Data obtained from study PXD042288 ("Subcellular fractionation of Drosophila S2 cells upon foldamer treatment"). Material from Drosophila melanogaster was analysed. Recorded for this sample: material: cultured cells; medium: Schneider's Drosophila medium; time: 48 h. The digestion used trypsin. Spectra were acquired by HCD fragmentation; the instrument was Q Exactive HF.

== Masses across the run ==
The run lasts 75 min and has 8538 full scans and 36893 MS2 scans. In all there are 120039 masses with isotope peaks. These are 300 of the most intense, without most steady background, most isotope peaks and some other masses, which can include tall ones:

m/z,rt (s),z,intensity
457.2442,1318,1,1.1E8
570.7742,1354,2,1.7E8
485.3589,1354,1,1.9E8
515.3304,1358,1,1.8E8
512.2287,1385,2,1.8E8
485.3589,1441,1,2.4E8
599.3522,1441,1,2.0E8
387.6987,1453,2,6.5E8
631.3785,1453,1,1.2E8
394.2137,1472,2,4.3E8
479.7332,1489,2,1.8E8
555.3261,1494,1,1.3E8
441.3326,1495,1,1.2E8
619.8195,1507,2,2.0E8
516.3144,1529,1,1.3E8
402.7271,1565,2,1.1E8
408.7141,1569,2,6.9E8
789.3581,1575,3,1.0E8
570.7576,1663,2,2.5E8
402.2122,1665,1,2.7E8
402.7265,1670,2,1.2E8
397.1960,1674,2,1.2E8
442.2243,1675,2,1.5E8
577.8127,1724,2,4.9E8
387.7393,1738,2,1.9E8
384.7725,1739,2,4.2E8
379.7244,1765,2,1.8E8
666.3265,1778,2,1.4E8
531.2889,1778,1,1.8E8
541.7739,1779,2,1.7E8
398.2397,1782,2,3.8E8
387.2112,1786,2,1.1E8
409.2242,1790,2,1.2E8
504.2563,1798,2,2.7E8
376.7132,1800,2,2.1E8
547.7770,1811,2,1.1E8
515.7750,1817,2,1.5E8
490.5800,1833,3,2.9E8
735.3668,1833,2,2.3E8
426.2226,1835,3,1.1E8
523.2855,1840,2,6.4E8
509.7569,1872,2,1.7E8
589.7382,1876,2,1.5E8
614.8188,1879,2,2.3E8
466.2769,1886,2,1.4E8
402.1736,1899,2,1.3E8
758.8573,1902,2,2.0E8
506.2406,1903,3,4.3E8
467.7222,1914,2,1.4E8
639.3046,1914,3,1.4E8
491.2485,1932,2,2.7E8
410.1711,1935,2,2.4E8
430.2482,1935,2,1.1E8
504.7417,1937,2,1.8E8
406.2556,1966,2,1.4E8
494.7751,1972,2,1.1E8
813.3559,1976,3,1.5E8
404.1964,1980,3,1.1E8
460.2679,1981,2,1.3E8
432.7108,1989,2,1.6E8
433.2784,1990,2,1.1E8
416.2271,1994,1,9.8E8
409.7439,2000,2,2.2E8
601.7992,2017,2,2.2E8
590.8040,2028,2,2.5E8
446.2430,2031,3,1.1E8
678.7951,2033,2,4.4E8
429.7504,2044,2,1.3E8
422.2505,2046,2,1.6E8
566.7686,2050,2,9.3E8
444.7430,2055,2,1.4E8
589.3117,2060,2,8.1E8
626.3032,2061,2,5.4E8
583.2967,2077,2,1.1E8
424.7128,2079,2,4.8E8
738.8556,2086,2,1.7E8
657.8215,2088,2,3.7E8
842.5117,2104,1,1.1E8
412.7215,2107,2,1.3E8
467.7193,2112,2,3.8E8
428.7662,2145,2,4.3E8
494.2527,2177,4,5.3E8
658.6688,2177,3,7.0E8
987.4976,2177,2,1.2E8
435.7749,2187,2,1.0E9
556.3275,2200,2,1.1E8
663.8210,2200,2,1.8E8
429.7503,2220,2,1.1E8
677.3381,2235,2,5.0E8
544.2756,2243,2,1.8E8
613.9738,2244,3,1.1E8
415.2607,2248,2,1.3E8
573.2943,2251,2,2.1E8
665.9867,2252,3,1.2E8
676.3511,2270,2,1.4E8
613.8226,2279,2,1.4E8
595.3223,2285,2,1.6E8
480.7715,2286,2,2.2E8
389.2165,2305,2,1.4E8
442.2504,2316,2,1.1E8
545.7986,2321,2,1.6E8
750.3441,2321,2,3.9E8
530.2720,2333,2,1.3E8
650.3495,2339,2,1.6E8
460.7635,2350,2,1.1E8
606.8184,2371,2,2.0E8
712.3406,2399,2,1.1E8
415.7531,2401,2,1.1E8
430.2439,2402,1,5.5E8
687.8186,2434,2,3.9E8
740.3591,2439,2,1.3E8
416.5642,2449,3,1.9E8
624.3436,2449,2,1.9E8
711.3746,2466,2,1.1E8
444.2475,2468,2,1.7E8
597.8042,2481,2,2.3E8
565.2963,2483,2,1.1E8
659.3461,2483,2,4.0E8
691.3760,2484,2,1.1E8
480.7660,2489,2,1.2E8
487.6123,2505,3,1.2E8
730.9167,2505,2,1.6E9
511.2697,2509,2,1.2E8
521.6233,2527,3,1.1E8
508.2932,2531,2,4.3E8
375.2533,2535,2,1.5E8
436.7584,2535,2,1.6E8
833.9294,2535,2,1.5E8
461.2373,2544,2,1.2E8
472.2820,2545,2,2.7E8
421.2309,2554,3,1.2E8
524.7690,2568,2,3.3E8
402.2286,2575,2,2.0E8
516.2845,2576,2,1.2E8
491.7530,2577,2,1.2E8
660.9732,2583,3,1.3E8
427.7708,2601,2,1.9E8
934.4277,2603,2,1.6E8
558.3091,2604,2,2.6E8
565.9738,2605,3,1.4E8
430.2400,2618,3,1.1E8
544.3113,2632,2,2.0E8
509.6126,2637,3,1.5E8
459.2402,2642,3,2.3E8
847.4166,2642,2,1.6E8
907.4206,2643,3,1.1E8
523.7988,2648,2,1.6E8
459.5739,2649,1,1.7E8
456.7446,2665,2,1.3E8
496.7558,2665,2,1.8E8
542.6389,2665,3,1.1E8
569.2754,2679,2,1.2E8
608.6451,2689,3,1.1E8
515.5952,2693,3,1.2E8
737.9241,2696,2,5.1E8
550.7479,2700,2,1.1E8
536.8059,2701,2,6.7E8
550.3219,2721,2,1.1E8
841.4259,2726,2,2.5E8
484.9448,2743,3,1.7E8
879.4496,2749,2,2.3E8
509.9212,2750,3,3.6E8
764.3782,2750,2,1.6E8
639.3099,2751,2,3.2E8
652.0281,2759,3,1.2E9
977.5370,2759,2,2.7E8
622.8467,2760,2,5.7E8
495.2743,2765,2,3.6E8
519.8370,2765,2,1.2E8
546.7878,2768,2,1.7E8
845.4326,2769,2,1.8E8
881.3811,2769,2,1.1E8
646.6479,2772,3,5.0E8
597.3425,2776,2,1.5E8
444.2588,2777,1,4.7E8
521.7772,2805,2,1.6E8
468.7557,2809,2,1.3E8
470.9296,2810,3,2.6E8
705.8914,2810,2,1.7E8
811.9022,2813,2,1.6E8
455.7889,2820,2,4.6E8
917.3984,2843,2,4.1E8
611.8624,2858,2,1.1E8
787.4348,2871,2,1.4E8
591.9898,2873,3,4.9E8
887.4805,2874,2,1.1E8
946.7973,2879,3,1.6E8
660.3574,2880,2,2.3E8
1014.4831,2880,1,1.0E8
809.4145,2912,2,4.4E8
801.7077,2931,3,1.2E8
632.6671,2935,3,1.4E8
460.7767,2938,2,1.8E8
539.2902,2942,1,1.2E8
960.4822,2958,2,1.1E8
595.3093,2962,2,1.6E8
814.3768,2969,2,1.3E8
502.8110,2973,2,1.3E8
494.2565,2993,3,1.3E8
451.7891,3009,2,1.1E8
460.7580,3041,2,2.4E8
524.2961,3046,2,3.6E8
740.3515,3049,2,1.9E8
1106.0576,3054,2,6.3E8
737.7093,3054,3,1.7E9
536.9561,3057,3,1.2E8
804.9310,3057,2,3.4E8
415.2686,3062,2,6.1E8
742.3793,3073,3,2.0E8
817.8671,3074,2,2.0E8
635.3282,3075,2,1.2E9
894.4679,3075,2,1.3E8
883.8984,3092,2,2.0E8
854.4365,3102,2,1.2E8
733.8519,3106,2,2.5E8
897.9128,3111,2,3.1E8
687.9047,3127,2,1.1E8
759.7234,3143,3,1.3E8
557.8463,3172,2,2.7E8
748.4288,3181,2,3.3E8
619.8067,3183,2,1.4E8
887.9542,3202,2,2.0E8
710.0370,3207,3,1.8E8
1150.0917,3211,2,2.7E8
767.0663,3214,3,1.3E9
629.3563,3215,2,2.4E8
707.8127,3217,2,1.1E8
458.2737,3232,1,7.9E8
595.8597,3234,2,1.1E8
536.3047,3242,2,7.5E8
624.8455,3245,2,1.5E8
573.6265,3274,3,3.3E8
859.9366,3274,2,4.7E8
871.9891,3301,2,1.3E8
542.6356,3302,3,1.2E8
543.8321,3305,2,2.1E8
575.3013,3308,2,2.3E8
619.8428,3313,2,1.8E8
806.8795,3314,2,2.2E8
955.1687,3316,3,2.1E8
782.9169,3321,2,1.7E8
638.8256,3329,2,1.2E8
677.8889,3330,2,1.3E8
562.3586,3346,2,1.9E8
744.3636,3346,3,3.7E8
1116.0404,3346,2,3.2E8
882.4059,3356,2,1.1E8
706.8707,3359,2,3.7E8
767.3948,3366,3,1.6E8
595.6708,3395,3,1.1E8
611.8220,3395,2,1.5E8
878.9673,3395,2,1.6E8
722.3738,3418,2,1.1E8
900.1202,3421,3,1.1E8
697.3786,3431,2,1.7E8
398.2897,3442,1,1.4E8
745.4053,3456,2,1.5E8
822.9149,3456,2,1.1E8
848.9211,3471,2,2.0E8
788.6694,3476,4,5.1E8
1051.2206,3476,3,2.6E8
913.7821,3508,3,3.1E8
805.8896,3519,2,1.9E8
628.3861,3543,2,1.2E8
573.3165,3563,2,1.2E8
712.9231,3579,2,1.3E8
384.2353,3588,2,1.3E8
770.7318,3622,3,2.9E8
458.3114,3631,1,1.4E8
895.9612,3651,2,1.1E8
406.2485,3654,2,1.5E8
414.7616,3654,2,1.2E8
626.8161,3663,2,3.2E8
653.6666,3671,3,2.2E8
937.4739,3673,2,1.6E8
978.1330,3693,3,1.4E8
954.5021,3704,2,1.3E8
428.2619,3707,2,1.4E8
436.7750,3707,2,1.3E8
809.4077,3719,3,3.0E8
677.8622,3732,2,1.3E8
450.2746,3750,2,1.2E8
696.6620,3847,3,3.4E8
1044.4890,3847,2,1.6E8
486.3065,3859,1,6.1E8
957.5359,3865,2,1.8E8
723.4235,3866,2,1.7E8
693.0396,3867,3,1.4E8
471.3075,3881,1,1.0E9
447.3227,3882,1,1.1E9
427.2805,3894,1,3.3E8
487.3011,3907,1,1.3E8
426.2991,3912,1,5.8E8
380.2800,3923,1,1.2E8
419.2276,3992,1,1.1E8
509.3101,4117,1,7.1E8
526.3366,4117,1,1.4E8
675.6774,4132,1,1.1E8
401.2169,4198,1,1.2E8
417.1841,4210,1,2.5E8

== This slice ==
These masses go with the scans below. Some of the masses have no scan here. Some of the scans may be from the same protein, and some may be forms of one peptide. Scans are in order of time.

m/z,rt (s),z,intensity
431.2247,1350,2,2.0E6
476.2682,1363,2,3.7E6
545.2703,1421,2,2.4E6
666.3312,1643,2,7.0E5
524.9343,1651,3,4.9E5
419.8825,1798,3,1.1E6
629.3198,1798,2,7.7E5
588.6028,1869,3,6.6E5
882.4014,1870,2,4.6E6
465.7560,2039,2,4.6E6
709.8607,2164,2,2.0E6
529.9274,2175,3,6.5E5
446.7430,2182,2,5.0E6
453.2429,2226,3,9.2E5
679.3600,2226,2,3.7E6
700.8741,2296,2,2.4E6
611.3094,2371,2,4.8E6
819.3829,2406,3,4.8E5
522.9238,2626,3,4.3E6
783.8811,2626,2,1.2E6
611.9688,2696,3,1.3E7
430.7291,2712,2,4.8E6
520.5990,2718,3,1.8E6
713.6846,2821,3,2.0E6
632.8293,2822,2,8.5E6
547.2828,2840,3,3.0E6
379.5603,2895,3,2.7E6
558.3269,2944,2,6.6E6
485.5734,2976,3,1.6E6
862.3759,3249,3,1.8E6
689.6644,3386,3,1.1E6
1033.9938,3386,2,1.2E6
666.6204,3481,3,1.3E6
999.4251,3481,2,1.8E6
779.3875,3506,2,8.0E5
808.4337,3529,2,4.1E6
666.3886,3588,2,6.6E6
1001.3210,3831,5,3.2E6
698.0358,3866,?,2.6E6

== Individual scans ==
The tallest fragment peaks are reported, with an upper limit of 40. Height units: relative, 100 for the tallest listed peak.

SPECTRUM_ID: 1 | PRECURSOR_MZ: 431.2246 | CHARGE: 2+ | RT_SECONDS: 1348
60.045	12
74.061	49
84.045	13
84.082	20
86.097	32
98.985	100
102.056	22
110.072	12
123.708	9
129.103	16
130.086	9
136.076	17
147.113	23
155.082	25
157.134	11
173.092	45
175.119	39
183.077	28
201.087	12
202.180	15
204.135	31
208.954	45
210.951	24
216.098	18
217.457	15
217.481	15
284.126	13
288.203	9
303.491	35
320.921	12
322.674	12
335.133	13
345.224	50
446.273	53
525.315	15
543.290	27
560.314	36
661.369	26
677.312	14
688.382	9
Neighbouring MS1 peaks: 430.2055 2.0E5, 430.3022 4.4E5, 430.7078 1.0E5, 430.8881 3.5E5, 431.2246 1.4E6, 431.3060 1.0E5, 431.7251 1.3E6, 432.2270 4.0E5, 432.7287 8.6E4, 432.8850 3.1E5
Best hit: EATNTGIR
ID confidence: 99%
Other candidates: n/a
From: Methionine aminopeptidase 2 (und, O61540)
Interpreted peaks:
y1: 175.119
y2: 288.203
y3: 345.224
y4: 446.273
y5: 560.314
y6: 661.369
b2: 201.087
y5-17: 543.290
y6-17^2: 322.674
b2-18: 183.077
b3-18: 284.126
a1: 102.056
a2: 173.092
int TN: 216.098
imm. T: 74.061
imm. E-18: 84.045
imm. L/I: 86.097

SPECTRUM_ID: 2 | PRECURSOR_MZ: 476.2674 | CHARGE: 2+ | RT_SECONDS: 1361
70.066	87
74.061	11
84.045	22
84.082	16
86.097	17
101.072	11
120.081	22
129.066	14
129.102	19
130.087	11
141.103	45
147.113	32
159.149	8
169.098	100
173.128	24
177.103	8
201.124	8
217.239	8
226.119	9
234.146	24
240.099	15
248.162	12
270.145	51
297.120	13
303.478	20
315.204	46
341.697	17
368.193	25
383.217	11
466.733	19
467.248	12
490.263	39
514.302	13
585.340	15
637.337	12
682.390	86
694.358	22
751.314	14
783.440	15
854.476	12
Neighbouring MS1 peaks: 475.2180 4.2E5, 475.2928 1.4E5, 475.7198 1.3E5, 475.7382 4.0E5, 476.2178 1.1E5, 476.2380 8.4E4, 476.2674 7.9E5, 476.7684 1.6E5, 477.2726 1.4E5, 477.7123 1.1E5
Best hit: PATPAAQPAK
ID confidence: 99%
Other candidates: n/a
From: Methionine aminopeptidase 2 (und, O61540)
Interpreted peaks:
y1: 147.113
y3: 315.204
y5: 514.302
y6: 585.340
y7: 682.390
y7^2: 341.697
y8: 783.440
y9: 854.476
b2: 169.098
b3: 270.145
b7: 637.337
y1-18: 129.102
y1-17: 130.087
y2-17: 201.124
y8-18^2: 383.217
a2: 141.103
int QP: 226.119
int PAAQ: 368.193
imm. P: 70.066
imm. T: 74.061
imm. Q-17: 84.045
imm. K-17: 84.082
imm. Q: 101.072

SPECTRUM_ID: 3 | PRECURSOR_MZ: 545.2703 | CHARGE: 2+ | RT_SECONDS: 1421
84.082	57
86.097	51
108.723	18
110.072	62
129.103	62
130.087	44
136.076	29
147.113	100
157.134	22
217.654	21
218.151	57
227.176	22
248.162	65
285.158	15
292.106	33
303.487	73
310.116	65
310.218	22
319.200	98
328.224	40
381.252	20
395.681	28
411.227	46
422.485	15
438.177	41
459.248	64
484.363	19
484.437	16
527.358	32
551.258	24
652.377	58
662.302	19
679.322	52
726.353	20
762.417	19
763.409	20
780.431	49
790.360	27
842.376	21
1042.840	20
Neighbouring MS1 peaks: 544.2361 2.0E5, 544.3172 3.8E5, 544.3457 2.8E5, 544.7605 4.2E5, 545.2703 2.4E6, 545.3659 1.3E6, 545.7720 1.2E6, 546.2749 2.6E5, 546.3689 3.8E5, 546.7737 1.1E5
Best hit: GDHQLQYTK
ID confidence: 99%
Other candidates: n/a
From: thioredoxin-dependent peroxiredoxin (Prx4, Q9V3Q4)
Interpreted peaks:
y1: 147.113
y2: 248.162
y3: 411.227
y5: 652.377
y6: 780.431
y7^2: 459.248
b3: 310.116
b4: 438.177
b5: 551.258
b6: 679.322
b7: 842.376
y1-18: 129.103
y1-17: 130.087
y6-18: 762.417
y6-17: 763.409
b3-18: 292.106
b6-17: 662.302
imm. K-17: 84.082
imm. L/I: 86.097
imm. H: 110.072
imm. Y: 136.076

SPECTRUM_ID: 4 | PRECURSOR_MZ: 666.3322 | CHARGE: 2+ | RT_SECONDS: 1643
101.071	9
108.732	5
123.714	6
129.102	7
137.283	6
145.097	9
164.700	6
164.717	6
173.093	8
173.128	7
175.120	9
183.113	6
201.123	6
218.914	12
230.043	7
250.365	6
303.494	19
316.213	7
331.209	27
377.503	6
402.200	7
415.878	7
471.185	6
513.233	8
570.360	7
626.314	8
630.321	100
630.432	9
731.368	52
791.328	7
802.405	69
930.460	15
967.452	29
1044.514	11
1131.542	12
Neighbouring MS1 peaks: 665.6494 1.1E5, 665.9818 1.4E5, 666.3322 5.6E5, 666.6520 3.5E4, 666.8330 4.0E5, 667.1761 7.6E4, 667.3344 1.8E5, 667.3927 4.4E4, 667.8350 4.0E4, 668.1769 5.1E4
Best hit: LSSNQATPSDGVR
ID confidence: 99%
Other candidates: n/a
From: Conserved oligomeric Golgi complex subunit 7 (Cog7, Q9VAD6)
Interpreted peaks:
y1: 175.120
y3: 331.209
y6: 630.321
y7: 731.368
y8: 802.405
y9: 930.460
y10: 1044.514
y11: 1131.542
b2: 201.123
b4: 402.200
b2-18: 183.113
b5-17: 513.233
a2: 173.128
int AT-28: 145.097
int AT: 173.093
imm. Q: 101.071

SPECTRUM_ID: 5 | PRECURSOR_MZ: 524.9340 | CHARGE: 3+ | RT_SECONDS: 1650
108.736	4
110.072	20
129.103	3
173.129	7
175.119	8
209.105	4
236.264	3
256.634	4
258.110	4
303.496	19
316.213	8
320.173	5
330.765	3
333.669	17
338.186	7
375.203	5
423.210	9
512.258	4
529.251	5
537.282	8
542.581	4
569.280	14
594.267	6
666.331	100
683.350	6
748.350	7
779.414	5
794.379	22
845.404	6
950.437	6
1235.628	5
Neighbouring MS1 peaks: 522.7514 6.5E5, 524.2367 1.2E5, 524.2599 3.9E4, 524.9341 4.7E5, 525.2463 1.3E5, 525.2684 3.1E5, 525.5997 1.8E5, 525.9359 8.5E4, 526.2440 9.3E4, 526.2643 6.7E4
Best hit: SLHAQEQLPGHAER
ID confidence: 99%
Other candidates: n/a
From: Conserved oligomeric Golgi complex subunit 7 (Cog7, Q9VAD6)
Interpreted peaks:
y1: 175.119
y3: 375.203
y4: 512.258
y4^2: 256.634
y5: 569.280
y7: 779.414
y11: 1235.628
b3: 338.186
b5: 537.282
b6: 666.331
b6^2: 333.669
b7: 794.379
b3-18: 320.173
a2: 173.129
int HA: 209.105
int QE: 258.110
imm. H: 110.072

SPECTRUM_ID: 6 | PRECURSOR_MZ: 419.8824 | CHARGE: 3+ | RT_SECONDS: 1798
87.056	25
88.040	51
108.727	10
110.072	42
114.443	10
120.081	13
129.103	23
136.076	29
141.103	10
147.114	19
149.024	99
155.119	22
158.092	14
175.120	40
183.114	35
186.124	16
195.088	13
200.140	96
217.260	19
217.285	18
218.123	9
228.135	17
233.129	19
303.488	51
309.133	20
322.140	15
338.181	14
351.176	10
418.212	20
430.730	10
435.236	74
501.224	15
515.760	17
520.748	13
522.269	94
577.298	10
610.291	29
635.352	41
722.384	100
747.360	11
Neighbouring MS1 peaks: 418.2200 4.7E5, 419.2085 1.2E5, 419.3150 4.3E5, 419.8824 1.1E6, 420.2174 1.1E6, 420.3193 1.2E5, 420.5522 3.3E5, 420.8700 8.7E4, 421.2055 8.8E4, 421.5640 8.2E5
Best hit: NLNGHSISPYR
ID confidence: 99%
Other candidates: n/a
From: Methionine aminopeptidase 2 (und, O61540)
Interpreted peaks:
y1: 175.120
y2: 338.181
y3: 435.236
y3^2: 218.123
y4: 522.269
y5: 635.352
y6: 722.384
y9^2: 515.760
b2: 228.135
y1-17: 158.092
y3-17: 418.212
a1: 87.056
a2: 200.140
int GH: 195.088
int NGH: 309.133
imm. H: 110.072
imm. Y: 136.076

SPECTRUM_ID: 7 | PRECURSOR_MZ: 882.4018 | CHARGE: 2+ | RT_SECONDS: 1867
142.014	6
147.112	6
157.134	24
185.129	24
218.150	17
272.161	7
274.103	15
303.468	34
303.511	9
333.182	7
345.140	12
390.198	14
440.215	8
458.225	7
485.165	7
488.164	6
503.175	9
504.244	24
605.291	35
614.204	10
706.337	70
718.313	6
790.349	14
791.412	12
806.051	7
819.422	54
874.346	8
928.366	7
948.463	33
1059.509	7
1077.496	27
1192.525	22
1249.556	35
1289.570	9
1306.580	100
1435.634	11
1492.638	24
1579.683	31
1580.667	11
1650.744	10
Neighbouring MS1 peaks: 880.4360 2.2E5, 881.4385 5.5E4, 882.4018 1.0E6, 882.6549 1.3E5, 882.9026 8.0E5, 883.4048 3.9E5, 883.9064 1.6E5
Best hit: IASGEGGDEELTTNGDAK
ID confidence: 99%
Other candidates: n/a
From: Methionine aminopeptidase 2 (und, O61540)
Interpreted peaks:
y1: 147.112
y2: 218.150
y3: 333.182
y4: 390.198
y5: 504.244
y6: 605.291
y7: 706.337
y8: 819.422
y9: 948.463
y10: 1077.496
y11: 1192.525
y12: 1249.556
y13: 1306.580
y14: 1435.634
y14^2: 718.313
y15: 1492.638
y16: 1579.683
y16^2: 790.349
b2: 185.129
b3: 272.161
b5: 458.225
y10-18: 1059.509
b5-18: 440.215
a2: 157.134
int SGE: 274.103
int ASGE: 345.140

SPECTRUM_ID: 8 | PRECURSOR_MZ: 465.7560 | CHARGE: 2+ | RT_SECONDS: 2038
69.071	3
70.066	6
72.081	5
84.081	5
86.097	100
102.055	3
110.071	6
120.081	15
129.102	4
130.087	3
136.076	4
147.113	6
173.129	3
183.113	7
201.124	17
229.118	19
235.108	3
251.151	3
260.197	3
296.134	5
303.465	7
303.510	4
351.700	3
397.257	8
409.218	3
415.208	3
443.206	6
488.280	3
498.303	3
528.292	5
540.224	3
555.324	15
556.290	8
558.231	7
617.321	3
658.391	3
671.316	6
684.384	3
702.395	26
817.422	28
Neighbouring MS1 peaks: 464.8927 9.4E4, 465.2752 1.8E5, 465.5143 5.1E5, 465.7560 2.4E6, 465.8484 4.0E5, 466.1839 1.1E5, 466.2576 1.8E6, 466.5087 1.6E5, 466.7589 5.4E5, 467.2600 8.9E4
Best hit: IDFGTHIK
ID confidence: 99%
Other candidates: n/a
From: Methionine aminopeptidase 2 (und, O61540)
Interpreted peaks:
y1: 147.113
y2: 260.197
y3: 397.257
y4: 498.303
y5: 555.324
y6: 702.395
y6^2: 351.700
y7: 817.422
y7^2: 409.218
b2: 229.118
b6: 671.316
y1-18: 129.102
y1-17: 130.087
y6-18: 684.384
a2: 201.124
int HI: 251.151
int GTH: 296.134
int FGTH: 443.206
imm. K-17: 84.081
imm. L/I: 86.097
imm. H: 110.071
imm. F: 120.081

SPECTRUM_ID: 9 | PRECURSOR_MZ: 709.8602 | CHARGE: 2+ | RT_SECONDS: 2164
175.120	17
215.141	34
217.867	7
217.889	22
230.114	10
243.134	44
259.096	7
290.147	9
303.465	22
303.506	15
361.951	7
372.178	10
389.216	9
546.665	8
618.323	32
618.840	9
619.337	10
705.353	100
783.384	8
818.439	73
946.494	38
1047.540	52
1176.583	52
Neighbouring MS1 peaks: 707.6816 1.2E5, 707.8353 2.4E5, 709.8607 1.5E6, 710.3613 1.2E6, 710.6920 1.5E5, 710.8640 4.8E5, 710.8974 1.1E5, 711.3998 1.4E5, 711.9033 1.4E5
Best hit: LEETQLSTQVDR
ID confidence: 99%
Other candidates: n/a
From: Conserved oligomeric Golgi complex subunit 7 (Cog7, Q9VAD6)
Interpreted peaks:
y1: 175.120
y2: 290.147
y3: 389.216
y5: 618.323
y6: 705.353
y7: 818.439
y8: 946.494
y9: 1047.540
y10: 1176.583
b2: 243.134
b3: 372.178
b7-18: 783.384
a2: 215.141
int TQ: 230.114

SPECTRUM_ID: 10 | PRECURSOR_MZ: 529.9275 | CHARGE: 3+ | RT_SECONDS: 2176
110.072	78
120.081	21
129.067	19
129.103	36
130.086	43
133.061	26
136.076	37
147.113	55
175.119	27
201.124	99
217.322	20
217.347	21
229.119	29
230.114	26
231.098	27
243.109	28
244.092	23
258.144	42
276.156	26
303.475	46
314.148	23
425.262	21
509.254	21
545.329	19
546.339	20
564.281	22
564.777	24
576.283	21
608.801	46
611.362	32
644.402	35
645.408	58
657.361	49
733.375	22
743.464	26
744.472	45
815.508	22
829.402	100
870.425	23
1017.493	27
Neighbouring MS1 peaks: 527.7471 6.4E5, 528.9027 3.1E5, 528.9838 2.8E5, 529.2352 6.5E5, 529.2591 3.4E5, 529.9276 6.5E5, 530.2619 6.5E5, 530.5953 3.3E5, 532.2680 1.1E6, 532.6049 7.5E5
Best hit: EEIAQFHEQSLEK
ID confidence: 95%
Other candidates: n/a
From: 26S proteasome regulatory subunit 6B (Rpt3R, Q9VH79)
Interpreted peaks:
y1: 147.113
y2: 276.156
y6: 733.375
y7: 870.425
y8: 1017.493
y8^2: 509.254
y10^2: 608.801
y1-18: 129.103
y1-17: 130.086
y2-18: 258.144
y9-18^2: 564.281
y9-17^2: 564.777
a2: 231.098
imm. H: 110.072
imm. F: 120.081

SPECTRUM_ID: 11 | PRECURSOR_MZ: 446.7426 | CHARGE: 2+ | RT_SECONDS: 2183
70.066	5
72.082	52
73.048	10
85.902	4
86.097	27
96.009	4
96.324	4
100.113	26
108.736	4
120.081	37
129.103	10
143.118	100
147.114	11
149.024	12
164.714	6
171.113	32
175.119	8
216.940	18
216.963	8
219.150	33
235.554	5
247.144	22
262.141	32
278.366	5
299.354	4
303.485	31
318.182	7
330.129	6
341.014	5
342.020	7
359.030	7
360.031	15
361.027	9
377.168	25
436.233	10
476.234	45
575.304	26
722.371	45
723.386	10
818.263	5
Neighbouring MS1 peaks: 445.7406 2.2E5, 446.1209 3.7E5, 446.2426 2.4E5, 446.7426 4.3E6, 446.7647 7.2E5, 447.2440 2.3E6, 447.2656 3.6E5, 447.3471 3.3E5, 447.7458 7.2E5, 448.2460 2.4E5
Best hit: AVFVVDDK
ID confidence: 99%
Other candidates: n/a
From: 1-Cys peroxiredoxin (Prx6005-RA, H0RNE1)
Interpreted peaks:
y1: 147.114
y2: 262.141
y3: 377.168
y4: 476.234
y5: 575.304
y6: 722.371
b2: 171.113
b3: 318.182
y1-18: 129.103
a2: 143.118
int VF-28: 219.150
int VF: 247.144
int VDD: 330.129
imm. V: 72.082
imm. F: 120.081

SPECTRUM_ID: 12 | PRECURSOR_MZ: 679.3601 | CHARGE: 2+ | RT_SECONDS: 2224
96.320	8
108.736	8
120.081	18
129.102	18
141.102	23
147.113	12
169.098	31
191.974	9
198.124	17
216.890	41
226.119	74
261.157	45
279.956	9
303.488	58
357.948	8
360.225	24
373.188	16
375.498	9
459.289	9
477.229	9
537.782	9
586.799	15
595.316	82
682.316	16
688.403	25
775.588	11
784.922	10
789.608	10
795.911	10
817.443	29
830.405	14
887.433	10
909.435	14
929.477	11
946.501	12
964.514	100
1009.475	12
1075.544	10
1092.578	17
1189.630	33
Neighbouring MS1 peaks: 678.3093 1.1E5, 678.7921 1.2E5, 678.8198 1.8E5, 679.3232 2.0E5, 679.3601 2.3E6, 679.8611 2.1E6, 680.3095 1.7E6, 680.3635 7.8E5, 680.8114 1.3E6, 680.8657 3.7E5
Best hit: PAPQFEGTAVVNK
ID confidence: 99%
Other candidates: n/a
From: thioredoxin-dependent peroxiredoxin (Prx4, Q9V3Q4)
Interpreted peaks:
y1: 147.113
y2: 261.157
y3: 360.225
y4: 459.289
y7: 688.403
y8: 817.443
y9: 964.514
y10: 1092.578
y11: 1189.630
y11^2: 595.316
b2: 169.098
y1-18: 129.102
y9-18: 946.501
y10-17: 1075.544
y10-18^2: 537.782
y11-17^2: 586.799
a2: 141.102
int PQ-28: 198.124
int PQ: 226.119
int PQF: 373.188
imm. F: 120.081

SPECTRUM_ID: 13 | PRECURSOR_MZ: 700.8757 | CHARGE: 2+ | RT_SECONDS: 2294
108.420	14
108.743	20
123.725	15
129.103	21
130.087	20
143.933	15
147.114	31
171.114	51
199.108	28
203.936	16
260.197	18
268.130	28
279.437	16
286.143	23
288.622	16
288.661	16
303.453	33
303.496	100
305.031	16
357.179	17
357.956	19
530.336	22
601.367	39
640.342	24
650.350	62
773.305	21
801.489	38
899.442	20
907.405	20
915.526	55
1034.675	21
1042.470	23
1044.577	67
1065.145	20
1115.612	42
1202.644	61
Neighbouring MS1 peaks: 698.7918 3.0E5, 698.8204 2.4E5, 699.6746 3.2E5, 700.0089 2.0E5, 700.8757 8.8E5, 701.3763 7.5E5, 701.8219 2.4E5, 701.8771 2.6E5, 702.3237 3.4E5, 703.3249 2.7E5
Best hit: TPSAENVTAGNVLK
ID confidence: 99%
Other candidates: n/a
From: GH04763p (CG11183, Q52KA4)
Interpreted peaks:
y1: 147.114
y2: 260.197
y5: 530.336
y6: 601.367
y8: 801.489
y9: 915.526
y10: 1044.577
y11: 1115.612
y12: 1202.644
y13^2: 650.350
b2: 199.108
b3: 286.143
b4: 357.179
b11: 1042.470
y1-18: 129.103
y1-17: 130.087
b3-18: 268.130
a2: 171.114

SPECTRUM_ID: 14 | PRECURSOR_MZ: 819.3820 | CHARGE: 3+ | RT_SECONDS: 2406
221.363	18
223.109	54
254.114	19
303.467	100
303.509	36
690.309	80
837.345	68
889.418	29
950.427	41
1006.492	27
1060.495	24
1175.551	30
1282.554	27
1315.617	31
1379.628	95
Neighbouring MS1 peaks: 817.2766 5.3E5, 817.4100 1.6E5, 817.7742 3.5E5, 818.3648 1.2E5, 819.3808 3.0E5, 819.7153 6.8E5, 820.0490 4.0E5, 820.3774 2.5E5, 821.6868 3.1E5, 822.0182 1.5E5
Best hit: SYATAQSPTVAPSSSALM[+15.9949]ANDDAGK
ID confidence: 90%
Other candidates: n/a
From: GH04763p (CG11183, Q52KA4)
Interpreted peaks:
y7: 690.309
y8: 837.345
y9: 950.427
y13: 1282.554
y14: 1379.628
b10: 1006.492
y14-64: 1315.617
b9-18: 889.418
b11-17: 1060.495
a2: 223.109

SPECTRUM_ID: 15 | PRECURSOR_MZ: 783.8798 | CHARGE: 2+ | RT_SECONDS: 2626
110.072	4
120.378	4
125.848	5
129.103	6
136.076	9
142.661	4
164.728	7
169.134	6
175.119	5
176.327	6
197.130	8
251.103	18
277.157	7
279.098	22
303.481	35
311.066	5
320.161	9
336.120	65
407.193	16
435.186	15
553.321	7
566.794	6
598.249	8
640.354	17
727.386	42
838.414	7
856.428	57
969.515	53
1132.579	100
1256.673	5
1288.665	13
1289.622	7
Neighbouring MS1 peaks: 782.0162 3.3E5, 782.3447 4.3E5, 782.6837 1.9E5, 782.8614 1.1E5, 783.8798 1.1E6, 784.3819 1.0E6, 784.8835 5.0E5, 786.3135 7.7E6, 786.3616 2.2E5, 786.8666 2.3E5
Best hit: DYGVYLESSGHALR
ID confidence: 99%
Other candidates: n/a
From: thioredoxin-dependent peroxiredoxin (Prx4, Q9V3Q4)
Interpreted peaks:
y1: 175.119
y5: 553.321
y6: 640.354
y7: 727.386
y8: 856.428
y9: 969.515
y10: 1132.579
y10^2: 566.794
y12: 1288.665
b2: 279.098
b3: 336.120
b4: 435.186
b5: 598.249
y8-18: 838.414
a2: 251.103
a4: 407.193
int YL: 277.157
int YGV: 320.161
imm. H: 110.072
imm. Y: 136.076

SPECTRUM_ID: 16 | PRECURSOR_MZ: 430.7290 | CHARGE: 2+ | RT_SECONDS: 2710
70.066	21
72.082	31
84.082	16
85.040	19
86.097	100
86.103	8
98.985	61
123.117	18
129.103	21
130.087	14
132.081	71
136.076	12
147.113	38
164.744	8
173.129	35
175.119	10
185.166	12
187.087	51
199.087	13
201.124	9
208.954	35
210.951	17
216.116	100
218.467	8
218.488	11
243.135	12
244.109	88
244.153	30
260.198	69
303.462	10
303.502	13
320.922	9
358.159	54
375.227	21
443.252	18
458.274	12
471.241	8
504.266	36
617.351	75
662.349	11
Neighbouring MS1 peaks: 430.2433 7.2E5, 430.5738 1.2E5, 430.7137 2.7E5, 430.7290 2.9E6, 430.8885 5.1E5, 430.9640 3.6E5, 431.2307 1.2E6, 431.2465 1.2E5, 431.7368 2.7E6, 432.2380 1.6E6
Best hit: GWIEDIK
ID confidence: 99%
Other candidates: n/a
From: 1-Cys peroxiredoxin (Prx6005-RA, H0RNE1)
Interpreted peaks:
y1: 147.113
y2: 260.198
y3: 375.227
y4: 504.266
y5: 617.351
b2: 244.109
y1-18: 129.103
y1-17: 130.087
a2: 216.116
int IE: 243.135
int IED: 358.159
imm. K-17: 84.082
imm. L/I: 86.097

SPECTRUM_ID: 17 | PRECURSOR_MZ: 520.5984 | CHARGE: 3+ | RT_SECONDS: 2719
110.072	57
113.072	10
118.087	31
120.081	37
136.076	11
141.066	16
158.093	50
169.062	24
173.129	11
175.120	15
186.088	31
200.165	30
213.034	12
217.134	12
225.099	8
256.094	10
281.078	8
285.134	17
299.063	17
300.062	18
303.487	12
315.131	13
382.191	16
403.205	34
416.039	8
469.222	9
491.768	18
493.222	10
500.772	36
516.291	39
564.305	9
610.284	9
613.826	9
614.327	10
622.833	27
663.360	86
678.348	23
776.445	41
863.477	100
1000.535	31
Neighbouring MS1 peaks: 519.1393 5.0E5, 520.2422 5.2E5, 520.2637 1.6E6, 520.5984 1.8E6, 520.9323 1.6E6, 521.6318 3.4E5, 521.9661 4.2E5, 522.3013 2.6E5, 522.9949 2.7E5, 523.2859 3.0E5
Best hit: NAEPFHSIFINNR via the M+1 peak
ID confidence: 99%
Other candidates: n/a
From: GH04763p (CG11183, Q52KA4)
Interpreted peaks:
y1: 175.120
y3: 403.205
y4: 516.291
y5: 663.360
y6: 776.445
y7: 863.477
y8: 1000.535
y8^2: 500.772
y10^2: 622.833
b2: 186.088
b3: 315.131
y8-18^2: 491.768
y10-18^2: 613.826
y11-18^2: 678.348
b2-17: 169.062
a2: 158.093
int HS: 225.099
int FH: 285.134
int PFH: 382.191
int PFHS: 469.222
imm. H: 110.072
imm. F: 120.081
y10-18^2 13C: 614.327

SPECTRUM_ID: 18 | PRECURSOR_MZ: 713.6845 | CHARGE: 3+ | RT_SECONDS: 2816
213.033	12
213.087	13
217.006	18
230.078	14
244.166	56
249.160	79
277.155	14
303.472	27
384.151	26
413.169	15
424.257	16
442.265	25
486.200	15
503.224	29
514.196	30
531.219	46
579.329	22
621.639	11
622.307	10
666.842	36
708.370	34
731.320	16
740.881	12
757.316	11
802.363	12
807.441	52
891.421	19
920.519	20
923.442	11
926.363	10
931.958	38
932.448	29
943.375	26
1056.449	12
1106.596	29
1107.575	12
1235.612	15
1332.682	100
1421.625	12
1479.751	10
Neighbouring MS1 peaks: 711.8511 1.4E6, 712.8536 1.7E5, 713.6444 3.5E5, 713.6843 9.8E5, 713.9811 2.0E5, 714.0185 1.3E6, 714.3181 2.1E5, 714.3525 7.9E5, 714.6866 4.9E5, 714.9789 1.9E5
Best hit: LYPDGNFPEGEIVEHPTPK
ID confidence: 99%
Other candidates: n/a
From: Methionine aminopeptidase 2 (und, O61540)
Interpreted peaks:
y2: 244.166
y4: 442.265
y5: 579.329
y6: 708.370
y7: 807.441
y8: 920.519
y10: 1106.596
y11: 1235.612
y12: 1332.682
y12^2: 666.842
y13: 1479.751
y17^2: 931.958
y17^3: 621.639
b2: 277.155
y4-18: 424.257
y17-17^2: 923.442
a2: 249.160
int PD: 213.087
int PDGN: 384.151
int PEGE: 413.169
int PDGNF: 531.219

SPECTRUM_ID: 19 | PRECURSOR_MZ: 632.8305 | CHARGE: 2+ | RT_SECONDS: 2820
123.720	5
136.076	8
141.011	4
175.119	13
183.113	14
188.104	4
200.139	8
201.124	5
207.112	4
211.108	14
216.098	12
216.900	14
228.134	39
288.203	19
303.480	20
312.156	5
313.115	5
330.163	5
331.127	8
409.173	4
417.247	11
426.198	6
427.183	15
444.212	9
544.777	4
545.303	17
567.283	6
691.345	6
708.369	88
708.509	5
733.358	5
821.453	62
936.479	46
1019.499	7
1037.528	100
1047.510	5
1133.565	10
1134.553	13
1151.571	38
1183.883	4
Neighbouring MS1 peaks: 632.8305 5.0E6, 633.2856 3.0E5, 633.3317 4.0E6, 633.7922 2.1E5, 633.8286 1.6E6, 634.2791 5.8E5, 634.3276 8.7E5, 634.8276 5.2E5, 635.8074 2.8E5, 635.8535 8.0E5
Best hit: INTDIYQELR
ID confidence: 99%
Other candidates: n/a
From: Methionine aminopeptidase 2 (und, O61540)
Interpreted peaks:
y1: 175.119
y2: 288.203
y3: 417.247
y4: 545.303
y5: 708.369
y6: 821.453
y7: 936.479
y8: 1037.528
y9: 1151.571
b2: 228.134
b4: 444.212
y5-17: 691.345
y9-18: 1133.565
y9-17: 1134.553
y9-18^2: 567.283
b2-17: 211.108
b3-17: 312.156
b4-18: 426.198
b4-17: 427.183
a2: 200.139
int NT-28: 188.104
int NT: 216.098
int NTD-18: 313.115
int NTD: 331.127
imm. Y: 136.076

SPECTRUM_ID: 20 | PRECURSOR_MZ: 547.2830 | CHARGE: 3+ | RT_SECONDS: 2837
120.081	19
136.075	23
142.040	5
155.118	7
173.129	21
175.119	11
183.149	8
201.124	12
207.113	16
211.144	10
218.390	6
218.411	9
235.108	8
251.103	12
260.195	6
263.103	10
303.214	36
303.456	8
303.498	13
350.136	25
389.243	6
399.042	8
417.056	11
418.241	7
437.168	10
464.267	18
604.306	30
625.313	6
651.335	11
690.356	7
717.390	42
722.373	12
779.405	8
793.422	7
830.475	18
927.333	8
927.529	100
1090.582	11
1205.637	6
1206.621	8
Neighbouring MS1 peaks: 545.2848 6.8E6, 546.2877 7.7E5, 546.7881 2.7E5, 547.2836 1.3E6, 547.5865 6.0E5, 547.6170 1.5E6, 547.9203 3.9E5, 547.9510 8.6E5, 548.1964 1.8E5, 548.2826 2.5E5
Best hit: LSSFDYPIIADDKR
ID confidence: 99%
Other candidates: n/a
From: 1-Cys peroxiredoxin (Prx6005-RA, H0RNE1)
Interpreted peaks:
y1: 175.119
y2: 303.214
y3: 418.241
y5: 604.306
y6: 717.390
y7: 830.475
y8: 927.529
y8^2: 464.267
y9: 1090.582
b2: 201.124
a2: 173.129
int PI-28: 183.149
int SF-28: 207.113
int PI: 211.144
int SF: 235.108
int FD: 263.103
int SFD: 350.136
int SSFD: 437.168
imm. F: 120.081
imm. Y: 136.075

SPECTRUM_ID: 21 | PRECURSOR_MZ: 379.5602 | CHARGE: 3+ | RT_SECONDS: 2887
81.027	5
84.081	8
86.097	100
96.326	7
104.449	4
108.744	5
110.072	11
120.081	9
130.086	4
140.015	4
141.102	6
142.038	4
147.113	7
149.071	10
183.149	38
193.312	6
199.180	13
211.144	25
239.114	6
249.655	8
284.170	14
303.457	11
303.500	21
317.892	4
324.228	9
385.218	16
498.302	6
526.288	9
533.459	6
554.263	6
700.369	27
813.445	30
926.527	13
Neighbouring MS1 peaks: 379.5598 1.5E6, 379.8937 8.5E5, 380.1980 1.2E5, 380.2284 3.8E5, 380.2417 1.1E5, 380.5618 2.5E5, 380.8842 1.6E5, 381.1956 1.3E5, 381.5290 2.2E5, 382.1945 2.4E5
Best hit: IPLLSDLTHK
ID confidence: 99%
Other candidates: n/a
From: thioredoxin-dependent peroxiredoxin (Prx4, Q9V3Q4)
Interpreted peaks:
y1: 147.113
y2: 284.170
y3: 385.218
y4: 498.302
y4^2: 249.655
y7: 813.445
y8: 926.527
b2: 211.144
b3: 324.228
y1-17: 130.086
a2: 183.149
int TH: 239.114
int PLLSD: 526.288
imm. K-17: 84.081
imm. L/I: 86.097
imm. H: 110.072

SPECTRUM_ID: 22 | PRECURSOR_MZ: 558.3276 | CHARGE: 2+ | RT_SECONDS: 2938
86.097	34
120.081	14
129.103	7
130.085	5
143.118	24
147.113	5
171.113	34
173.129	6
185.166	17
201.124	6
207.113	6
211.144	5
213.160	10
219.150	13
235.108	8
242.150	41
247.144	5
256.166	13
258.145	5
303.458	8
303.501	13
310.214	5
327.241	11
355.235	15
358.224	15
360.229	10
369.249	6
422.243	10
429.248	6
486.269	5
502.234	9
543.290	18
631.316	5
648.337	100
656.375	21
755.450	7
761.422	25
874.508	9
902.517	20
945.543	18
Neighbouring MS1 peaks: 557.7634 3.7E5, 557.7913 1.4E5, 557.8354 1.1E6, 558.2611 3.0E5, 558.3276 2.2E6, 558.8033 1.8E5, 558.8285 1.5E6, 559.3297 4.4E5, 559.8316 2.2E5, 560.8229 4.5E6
Best hit: VAALIPEFQK
ID confidence: 99%
Other candidates: n/a
From: 1-Cys peroxiredoxin (Prx6005-RA, H0RNE1)
Interpreted peaks:
y1: 147.113
y3: 422.243
y5: 648.337
y6: 761.422
y7: 874.508
y8: 945.543
b2: 171.113
b3: 242.150
b4: 355.235
y1-18: 129.103
y1-17: 130.085
y2-17: 258.145
y5-17: 631.316
y7-17^2: 429.248
a2: 143.118
a4: 327.241
int IP: 211.144
int AAL: 256.166
int AALI: 369.249
int PEFQ: 502.234
imm. L/I: 86.097
imm. F: 120.081
Likely also present: IVFVLGGPGAGK/2 at m/z 557.84, with b2 213.160, b3 360.229, y6 486.269, y7 543.290, y8 656.375, y10 902.517

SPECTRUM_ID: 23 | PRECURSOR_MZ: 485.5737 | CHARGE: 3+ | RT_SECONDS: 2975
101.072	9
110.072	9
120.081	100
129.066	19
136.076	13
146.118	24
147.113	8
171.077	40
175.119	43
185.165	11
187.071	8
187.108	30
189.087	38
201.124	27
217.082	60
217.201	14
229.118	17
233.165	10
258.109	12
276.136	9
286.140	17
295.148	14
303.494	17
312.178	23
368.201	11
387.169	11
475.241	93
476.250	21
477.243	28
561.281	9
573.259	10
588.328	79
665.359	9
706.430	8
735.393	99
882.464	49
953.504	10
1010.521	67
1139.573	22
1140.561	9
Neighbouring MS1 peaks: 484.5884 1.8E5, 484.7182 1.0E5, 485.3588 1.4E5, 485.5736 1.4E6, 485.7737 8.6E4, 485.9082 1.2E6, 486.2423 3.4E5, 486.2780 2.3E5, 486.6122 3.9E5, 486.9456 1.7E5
Best hit: TDVEGAFFIYHR
ID confidence: 99%
Other candidates: n/a
From: GH04763p (CG11183, Q52KA4)
Interpreted peaks:
y1: 175.119
y2: 312.178
y3: 475.241
y4: 588.328
y5: 735.393
y5^2: 368.201
y6: 882.464
y7: 953.504
y8: 1010.521
y9: 1139.573
b2: 217.082
b6: 573.259
y2-17: 295.148
y9-18^2: 561.281
a2: 189.087
int GA-28: 101.072
int GA: 129.066
int EG: 187.071
int VE-28: 201.124
int VE: 229.118
int EGA: 258.109
int GAF: 276.136
int VEG: 286.140
imm. H: 110.072
imm. F: 120.081
imm. Y: 136.076

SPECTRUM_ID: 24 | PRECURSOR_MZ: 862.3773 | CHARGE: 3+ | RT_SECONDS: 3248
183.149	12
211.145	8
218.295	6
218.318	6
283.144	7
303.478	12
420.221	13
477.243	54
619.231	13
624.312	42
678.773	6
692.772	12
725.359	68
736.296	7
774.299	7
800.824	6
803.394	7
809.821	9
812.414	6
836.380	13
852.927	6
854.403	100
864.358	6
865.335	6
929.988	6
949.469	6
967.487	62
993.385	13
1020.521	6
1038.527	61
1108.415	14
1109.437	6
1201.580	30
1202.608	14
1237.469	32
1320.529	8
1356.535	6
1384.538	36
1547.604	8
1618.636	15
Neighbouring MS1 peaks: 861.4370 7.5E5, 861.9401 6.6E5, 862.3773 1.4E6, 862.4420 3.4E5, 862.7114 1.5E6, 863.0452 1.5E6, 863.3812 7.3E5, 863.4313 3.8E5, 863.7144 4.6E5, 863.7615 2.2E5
Best hit: GGESTRM[+15.9949]EEDEFYAIETFGSTGR
ID confidence: 99%
Other candidates: n/a
From: Methionine aminopeptidase 2 (und, O61540)
Interpreted peaks:
y4: 420.221
y5: 477.243
y6: 624.312
y7: 725.359
y8: 854.403
y9: 967.487
y10: 1038.527
y11: 1201.580
b8: 864.358
b10: 1108.415
b11: 1237.469
b11^2: 619.231
b12: 1384.538
b12^2: 692.772
b13: 1547.604
b13^2: 774.299
b14: 1618.636
b14^2: 809.821
y9-18: 949.469
y10-18: 1020.521
b12-64: 1320.529
b14-18^2: 800.824
a12: 1356.535

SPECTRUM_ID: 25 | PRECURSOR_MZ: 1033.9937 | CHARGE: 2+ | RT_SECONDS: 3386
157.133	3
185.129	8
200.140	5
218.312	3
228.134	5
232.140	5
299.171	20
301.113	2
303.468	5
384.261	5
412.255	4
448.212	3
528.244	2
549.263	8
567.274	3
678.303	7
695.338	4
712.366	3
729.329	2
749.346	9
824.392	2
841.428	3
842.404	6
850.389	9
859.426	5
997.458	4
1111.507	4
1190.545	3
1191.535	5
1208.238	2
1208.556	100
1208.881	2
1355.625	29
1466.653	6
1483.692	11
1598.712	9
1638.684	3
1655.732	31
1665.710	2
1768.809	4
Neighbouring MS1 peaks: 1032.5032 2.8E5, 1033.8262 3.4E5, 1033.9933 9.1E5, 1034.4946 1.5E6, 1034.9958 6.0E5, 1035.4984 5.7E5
Best hit: ALNIGDQFPNFTAETSEGR
ID confidence: 99%
Other candidates: n/a
From: 1-Cys peroxiredoxin (Prx6005-RA, H0RNE1)
Interpreted peaks:
y2: 232.140
y4: 448.212
y5: 549.263
y6: 678.303
y7: 749.346
y8: 850.389
y9: 997.458
y10: 1111.507
y11: 1208.556
y12: 1355.625
y13: 1483.692
y14: 1598.712
y15: 1655.732
y16: 1768.809
b2: 185.129
b3: 299.171
b4: 412.255
b7: 712.366
b8: 859.426
y11-18: 1190.545
y11-17: 1191.535
y13-17: 1466.653
y15-17: 1638.684
b6-17: 567.274
b7-17: 695.338
b8-18: 841.428
b8-17: 842.404
a2: 157.133
a4: 384.261
int LN-28: 200.140
int LN: 228.134
int GDQ: 301.113

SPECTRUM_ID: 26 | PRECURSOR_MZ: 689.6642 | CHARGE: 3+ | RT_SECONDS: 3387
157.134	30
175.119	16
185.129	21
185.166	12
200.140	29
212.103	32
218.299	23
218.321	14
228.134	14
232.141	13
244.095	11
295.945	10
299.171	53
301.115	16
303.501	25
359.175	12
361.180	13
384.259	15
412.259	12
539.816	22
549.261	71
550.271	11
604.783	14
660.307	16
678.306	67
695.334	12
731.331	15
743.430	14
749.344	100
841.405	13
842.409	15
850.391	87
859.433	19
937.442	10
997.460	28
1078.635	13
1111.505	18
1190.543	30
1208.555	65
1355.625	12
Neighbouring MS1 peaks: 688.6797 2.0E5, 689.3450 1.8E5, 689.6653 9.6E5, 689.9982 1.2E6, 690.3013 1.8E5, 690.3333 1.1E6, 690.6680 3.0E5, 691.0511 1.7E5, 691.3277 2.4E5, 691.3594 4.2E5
Same neutral mass as scan 25, in a different charge state and at about the same time. Recurring here: that scan's y5, y6, y7, y8, y9, y10, y11 and y12.
Best hit: ALNIGDQFPNFTAETSEGR
ID confidence: 99%
Other candidates: n/a
From: 1-Cys peroxiredoxin (Prx6005-RA, H0RNE1)
Interpreted peaks:
y1: 175.119
y2: 232.141
y3: 361.180
y5: 549.261
y6: 678.306
y7: 749.344
y8: 850.391
y9: 997.460
y10: 1111.505
y11: 1208.555
y11^2: 604.783
y12: 1355.625
b2: 185.129
b3: 299.171
b4: 412.259
b8: 859.433
y7-18: 731.331
y11-18: 1190.543
b7-17: 695.334
b8-17: 842.409
a2: 157.134
a4: 384.259
int LN-28: 200.140
int PN: 212.103
int LN: 228.134
int DQ: 244.095
int GDQ: 301.115
int FPN: 359.175

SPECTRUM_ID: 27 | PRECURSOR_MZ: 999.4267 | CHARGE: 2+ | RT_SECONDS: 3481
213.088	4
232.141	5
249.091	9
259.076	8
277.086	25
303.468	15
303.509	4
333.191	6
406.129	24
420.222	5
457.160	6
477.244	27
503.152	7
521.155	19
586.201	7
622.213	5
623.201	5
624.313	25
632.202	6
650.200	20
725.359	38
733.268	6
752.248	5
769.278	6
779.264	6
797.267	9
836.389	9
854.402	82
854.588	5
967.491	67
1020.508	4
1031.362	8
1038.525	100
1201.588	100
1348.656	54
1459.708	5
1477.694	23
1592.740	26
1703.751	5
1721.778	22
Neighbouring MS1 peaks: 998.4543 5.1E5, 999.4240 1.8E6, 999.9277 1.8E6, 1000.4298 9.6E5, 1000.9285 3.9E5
Against scan 24, this peptide measures about 587.27 Da lighter. The peaks in common include that scan's y4, y5, y6, y7, y8, y9, y10 and y11. Shifted by that mass: scan 24's b8 to 277.086 (b2 here), b10 to 521.155 (b4 here), b11 to 650.200 (b5 here), b12 to 797.267 (b6 here), b14 to 1031.362 (b8 here).
Best hit: M[+15.9949]EEDEFYAIETFGSTGR
ID confidence: 99%
Other candidates: n/a
From: Methionine aminopeptidase 2 (und, O61540)
Interpreted peaks:
y2: 232.141
y3: 333.191
y4: 420.222
y5: 477.244
y6: 624.313
y7: 725.359
y8: 854.402
y9: 967.491
y10: 1038.525
y11: 1201.588
y12: 1348.656
y13: 1477.694
y14: 1592.740
y15: 1721.778
b2: 277.086
b3: 406.129
b4: 521.155
b5: 650.200
b6: 797.267
b8: 1031.362
y8-18: 836.389
y10-18: 1020.508
y15-18: 1703.751
b2-64: 213.088
b2-18: 259.076
b4-64: 457.160
b4-18: 503.152
b5-64: 586.201
b6-64: 733.268
b6-18: 779.264
a2: 249.091
a6: 769.278

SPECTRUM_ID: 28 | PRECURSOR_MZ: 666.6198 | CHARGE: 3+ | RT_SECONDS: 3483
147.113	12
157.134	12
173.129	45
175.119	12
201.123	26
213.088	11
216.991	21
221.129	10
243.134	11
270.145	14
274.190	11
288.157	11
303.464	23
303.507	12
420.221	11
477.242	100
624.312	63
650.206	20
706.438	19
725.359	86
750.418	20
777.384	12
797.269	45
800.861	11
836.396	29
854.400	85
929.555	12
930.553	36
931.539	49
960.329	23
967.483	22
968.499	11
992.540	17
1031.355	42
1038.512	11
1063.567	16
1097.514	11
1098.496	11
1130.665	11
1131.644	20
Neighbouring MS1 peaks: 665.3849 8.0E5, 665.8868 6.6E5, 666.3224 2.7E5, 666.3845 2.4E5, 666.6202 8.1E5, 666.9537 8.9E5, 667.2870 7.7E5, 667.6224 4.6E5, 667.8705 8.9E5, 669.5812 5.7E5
Same neutral mass as scan 27, at another charge and at about the same time. The peaks in common include scan 27's b6, y4, y5, y6, y7, y8, y9 and y10.
Best hit: M[+15.9949]EEDEFYAIETFGSTGR
ID confidence: 99%
Other candidates: n/a
From: Methionine aminopeptidase 2 (und, O61540)
Interpreted peaks:
y1: 175.119
y4: 420.221
y5: 477.242
y6: 624.312
y7: 725.359
y8: 854.400
y9: 967.483
y10: 1038.512
b5: 650.206
b6: 797.269
b7: 960.329
y8-18: 836.396
b2-64: 213.088
int IE: 243.134

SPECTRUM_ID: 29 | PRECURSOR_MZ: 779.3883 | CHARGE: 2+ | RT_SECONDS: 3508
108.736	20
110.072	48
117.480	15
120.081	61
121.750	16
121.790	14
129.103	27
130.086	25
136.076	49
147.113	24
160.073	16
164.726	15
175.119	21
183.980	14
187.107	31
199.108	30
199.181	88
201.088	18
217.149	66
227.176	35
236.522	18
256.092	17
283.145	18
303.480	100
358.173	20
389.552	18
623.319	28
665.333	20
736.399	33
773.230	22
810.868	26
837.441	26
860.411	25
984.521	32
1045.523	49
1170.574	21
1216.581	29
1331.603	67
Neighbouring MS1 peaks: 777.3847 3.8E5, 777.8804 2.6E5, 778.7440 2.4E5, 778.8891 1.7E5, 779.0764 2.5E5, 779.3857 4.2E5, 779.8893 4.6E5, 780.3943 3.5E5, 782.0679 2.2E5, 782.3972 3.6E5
Best hit: IIDC[+58.0055]AFTLTFNNK
ID confidence: 90%
Other candidates: n/a
From: Methionine aminopeptidase 2 (und, O61540)
Interpreted peaks:
y1: 147.113
y5: 623.319
y6: 736.399
y7: 837.441
y8: 984.521
y10: 1216.581
y11: 1331.603
b2: 227.176
y1-18: 129.103
y1-17: 130.086
y3-17: 358.173
a2: 199.181
imm. F: 120.081

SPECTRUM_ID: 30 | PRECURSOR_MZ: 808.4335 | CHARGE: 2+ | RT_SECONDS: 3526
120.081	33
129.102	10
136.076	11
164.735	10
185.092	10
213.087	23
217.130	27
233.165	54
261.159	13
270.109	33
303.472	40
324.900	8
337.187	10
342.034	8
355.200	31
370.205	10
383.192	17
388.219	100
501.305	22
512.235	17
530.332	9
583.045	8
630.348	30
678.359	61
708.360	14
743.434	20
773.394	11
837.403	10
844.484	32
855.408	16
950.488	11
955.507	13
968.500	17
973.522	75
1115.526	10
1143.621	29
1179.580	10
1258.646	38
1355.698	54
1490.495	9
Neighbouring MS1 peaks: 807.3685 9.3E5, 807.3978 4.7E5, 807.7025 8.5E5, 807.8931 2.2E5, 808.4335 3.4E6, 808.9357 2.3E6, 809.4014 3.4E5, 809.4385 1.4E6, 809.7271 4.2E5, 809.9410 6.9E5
Best hit: LFPDGIETIELPSGK
ID confidence: 99%
Other candidates: n/a
From: 1-Cys peroxiredoxin (Prx6005-RA, H0RNE1)
Interpreted peaks:
y4: 388.219
y5: 501.305
y6: 630.348
y7: 743.434
y8: 844.484
y9: 973.522
y11: 1143.621
y12: 1258.646
y13: 1355.698
y13^2: 678.359
b2: 261.159
y1-18: 129.102
y4-18: 370.205
y9-18: 955.507
b8-18: 855.408
b9-18: 968.500
a2: 233.165
int PS: 185.092
int PD: 213.087
int PDG: 270.109
int LPSG: 355.200
int PDGI: 383.192
int PDGIE: 512.235
imm. F: 120.081

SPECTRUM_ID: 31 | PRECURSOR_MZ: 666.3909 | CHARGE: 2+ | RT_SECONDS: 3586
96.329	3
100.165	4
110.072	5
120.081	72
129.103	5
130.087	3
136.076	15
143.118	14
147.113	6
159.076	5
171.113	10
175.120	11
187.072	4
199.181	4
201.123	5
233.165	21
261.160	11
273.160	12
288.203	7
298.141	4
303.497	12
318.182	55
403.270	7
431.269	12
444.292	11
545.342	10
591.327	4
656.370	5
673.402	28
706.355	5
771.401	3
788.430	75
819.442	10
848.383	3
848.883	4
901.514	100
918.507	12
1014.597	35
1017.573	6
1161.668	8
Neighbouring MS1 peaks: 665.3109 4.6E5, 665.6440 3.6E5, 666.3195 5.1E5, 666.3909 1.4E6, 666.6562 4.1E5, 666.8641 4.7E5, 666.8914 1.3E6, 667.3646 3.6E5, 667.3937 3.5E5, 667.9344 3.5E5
Best hit: GLFIIDQTGVLR
ID confidence: 99%
Other candidates: n/a
From: thioredoxin-dependent peroxiredoxin (Prx4, Q9V3Q4)
Interpreted peaks:
y1: 175.120
y2: 288.203
y4: 444.292
y5: 545.342
y6: 673.402
y7: 788.430
y8: 901.514
y9: 1014.597
y10: 1161.668
b2: 171.113
b3: 318.182
b4: 431.269
y6-17: 656.370
y7-17: 771.401
a2: 143.118
a4: 403.270
int TG: 159.076
int LF-28: 233.165
int LF: 261.160
imm. F: 120.081

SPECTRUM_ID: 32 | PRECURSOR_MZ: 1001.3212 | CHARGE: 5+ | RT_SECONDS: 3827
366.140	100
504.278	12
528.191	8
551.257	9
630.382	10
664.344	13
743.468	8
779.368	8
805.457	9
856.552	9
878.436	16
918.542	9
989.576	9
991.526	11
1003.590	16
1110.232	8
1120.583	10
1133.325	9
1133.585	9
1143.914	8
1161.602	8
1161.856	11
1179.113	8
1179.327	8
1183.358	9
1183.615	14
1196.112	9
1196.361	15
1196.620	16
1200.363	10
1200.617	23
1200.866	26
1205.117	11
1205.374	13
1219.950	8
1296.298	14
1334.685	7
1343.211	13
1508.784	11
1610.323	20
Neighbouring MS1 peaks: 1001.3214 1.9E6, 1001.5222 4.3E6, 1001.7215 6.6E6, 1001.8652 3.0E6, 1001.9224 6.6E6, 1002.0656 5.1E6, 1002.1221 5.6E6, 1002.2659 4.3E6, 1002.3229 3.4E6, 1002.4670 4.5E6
Best hit: unassigned

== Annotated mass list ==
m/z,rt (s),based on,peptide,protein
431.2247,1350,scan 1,EATNTGIR,und
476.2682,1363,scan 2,PATPAAQPAK,und
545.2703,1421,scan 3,GDHQLQYTK,Prx4
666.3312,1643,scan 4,LSSNQATPSDGVR,Cog7
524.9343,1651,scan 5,SLHAQEQLPGHAER,Cog7
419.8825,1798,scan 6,NLNGHSISPYR,und
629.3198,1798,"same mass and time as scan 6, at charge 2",NLNGHSISPYR,und
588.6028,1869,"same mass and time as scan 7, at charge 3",IASGEGGDEELTTNGDAK,und
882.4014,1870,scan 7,IASGEGGDEELTTNGDAK,und
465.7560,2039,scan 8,IDFGTHIK,und
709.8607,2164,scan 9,LEETQLSTQVDR,Cog7
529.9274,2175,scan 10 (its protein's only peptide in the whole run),EEIAQFHEQSLEK,Rpt3R (rests on one peptide)
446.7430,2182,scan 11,AVFVVDDK,1-Cys peroxiredoxin (H0RNE1)
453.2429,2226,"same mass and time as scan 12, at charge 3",PAPQFEGTAVVNK,Prx4
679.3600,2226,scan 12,PAPQFEGTAVVNK,Prx4
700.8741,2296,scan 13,TPSAENVTAGNVLK,GH04763p (Q52KA4)
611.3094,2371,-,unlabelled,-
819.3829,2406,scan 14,SYATAQSPTVAPSSSALM[+15.9949]ANDDAGK,GH04763p (Q52KA4)
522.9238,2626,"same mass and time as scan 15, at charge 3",DYGVYLESSGHALR,Prx4
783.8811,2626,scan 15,DYGVYLESSGHALR,Prx4
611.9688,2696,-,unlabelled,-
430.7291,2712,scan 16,GWIEDIK,1-Cys peroxiredoxin (H0RNE1)
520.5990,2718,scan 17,NAEPFHSIFINNR via the M+1 peak,GH04763p (Q52KA4)
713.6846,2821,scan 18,LYPDGNFPEGEIVEHPTPK,und
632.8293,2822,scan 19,INTDIYQELR,und
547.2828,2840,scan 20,LSSFDYPIIADDKR,1-Cys peroxiredoxin (H0RNE1)
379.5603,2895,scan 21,IPLLSDLTHK,Prx4
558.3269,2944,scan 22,VAALIPEFQK,1-Cys peroxiredoxin (H0RNE1)
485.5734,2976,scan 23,TDVEGAFFIYHR,GH04763p (Q52KA4)
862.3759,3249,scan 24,GGESTRM[+15.9949]EEDEFYAIETFGSTGR,und
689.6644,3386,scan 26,ALNIGDQFPNFTAETSEGR,1-Cys peroxiredoxin (H0RNE1)
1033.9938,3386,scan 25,ALNIGDQFPNFTAETSEGR,1-Cys peroxiredoxin (H0RNE1)
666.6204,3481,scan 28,M[+15.9949]EEDEFYAIETFGSTGR,und
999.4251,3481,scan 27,M[+15.9949]EEDEFYAIETFGSTGR,und
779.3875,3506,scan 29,IIDC[+58.0055]AFTLTFNNK,und
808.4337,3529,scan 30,LFPDGIETIELPSGK,1-Cys peroxiredoxin (H0RNE1)
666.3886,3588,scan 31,GLFIIDQTGVLR,Prx4
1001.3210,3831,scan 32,unlabelled,-
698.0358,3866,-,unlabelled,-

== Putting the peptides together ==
- Scans 1, 2, 6, 7, 8, 18, 19, 24, 27, 28 and 29: 10 peptides of Methionine aminopeptidase 2 (und, O61540). These scans cover residues 41-68, 90-108, 131-140, 220-227, 230-242, 252-259, 297-307 and 319-341 of its 448 residues.
- Scans 3, 12, 15, 21 and 31: 5 peptides of thioredoxin-dependent peroxiredoxin (Prx4, Q9V3Q4). These scans cover residues 41-49, 55-67, 145-154 and 158-183 of its 242 residues.
- Scans 4, 5 and 9: 3 peptides of Conserved oligomeric Golgi complex subunit 7 (Cog7, Q9VAD6). These scans cover residues 163-176 and 371-395 of its 742 residues.
- Scans 11, 16, 20, 22, 25, 26 and 30: 6 peptides of 1-Cys peroxiredoxin (Prx6005-RA, H0RNE1). These scans cover residues 9-27, 59-68, 86-92, 97-110, 135-142 and 203-217 of its 226 residues.
- Scans 13, 14, 17 and 23: 4 peptides of GH04763p (CG11183, Q52KA4). These scans cover residues 61-85, 192-205 and 278-302 of its 387 residues.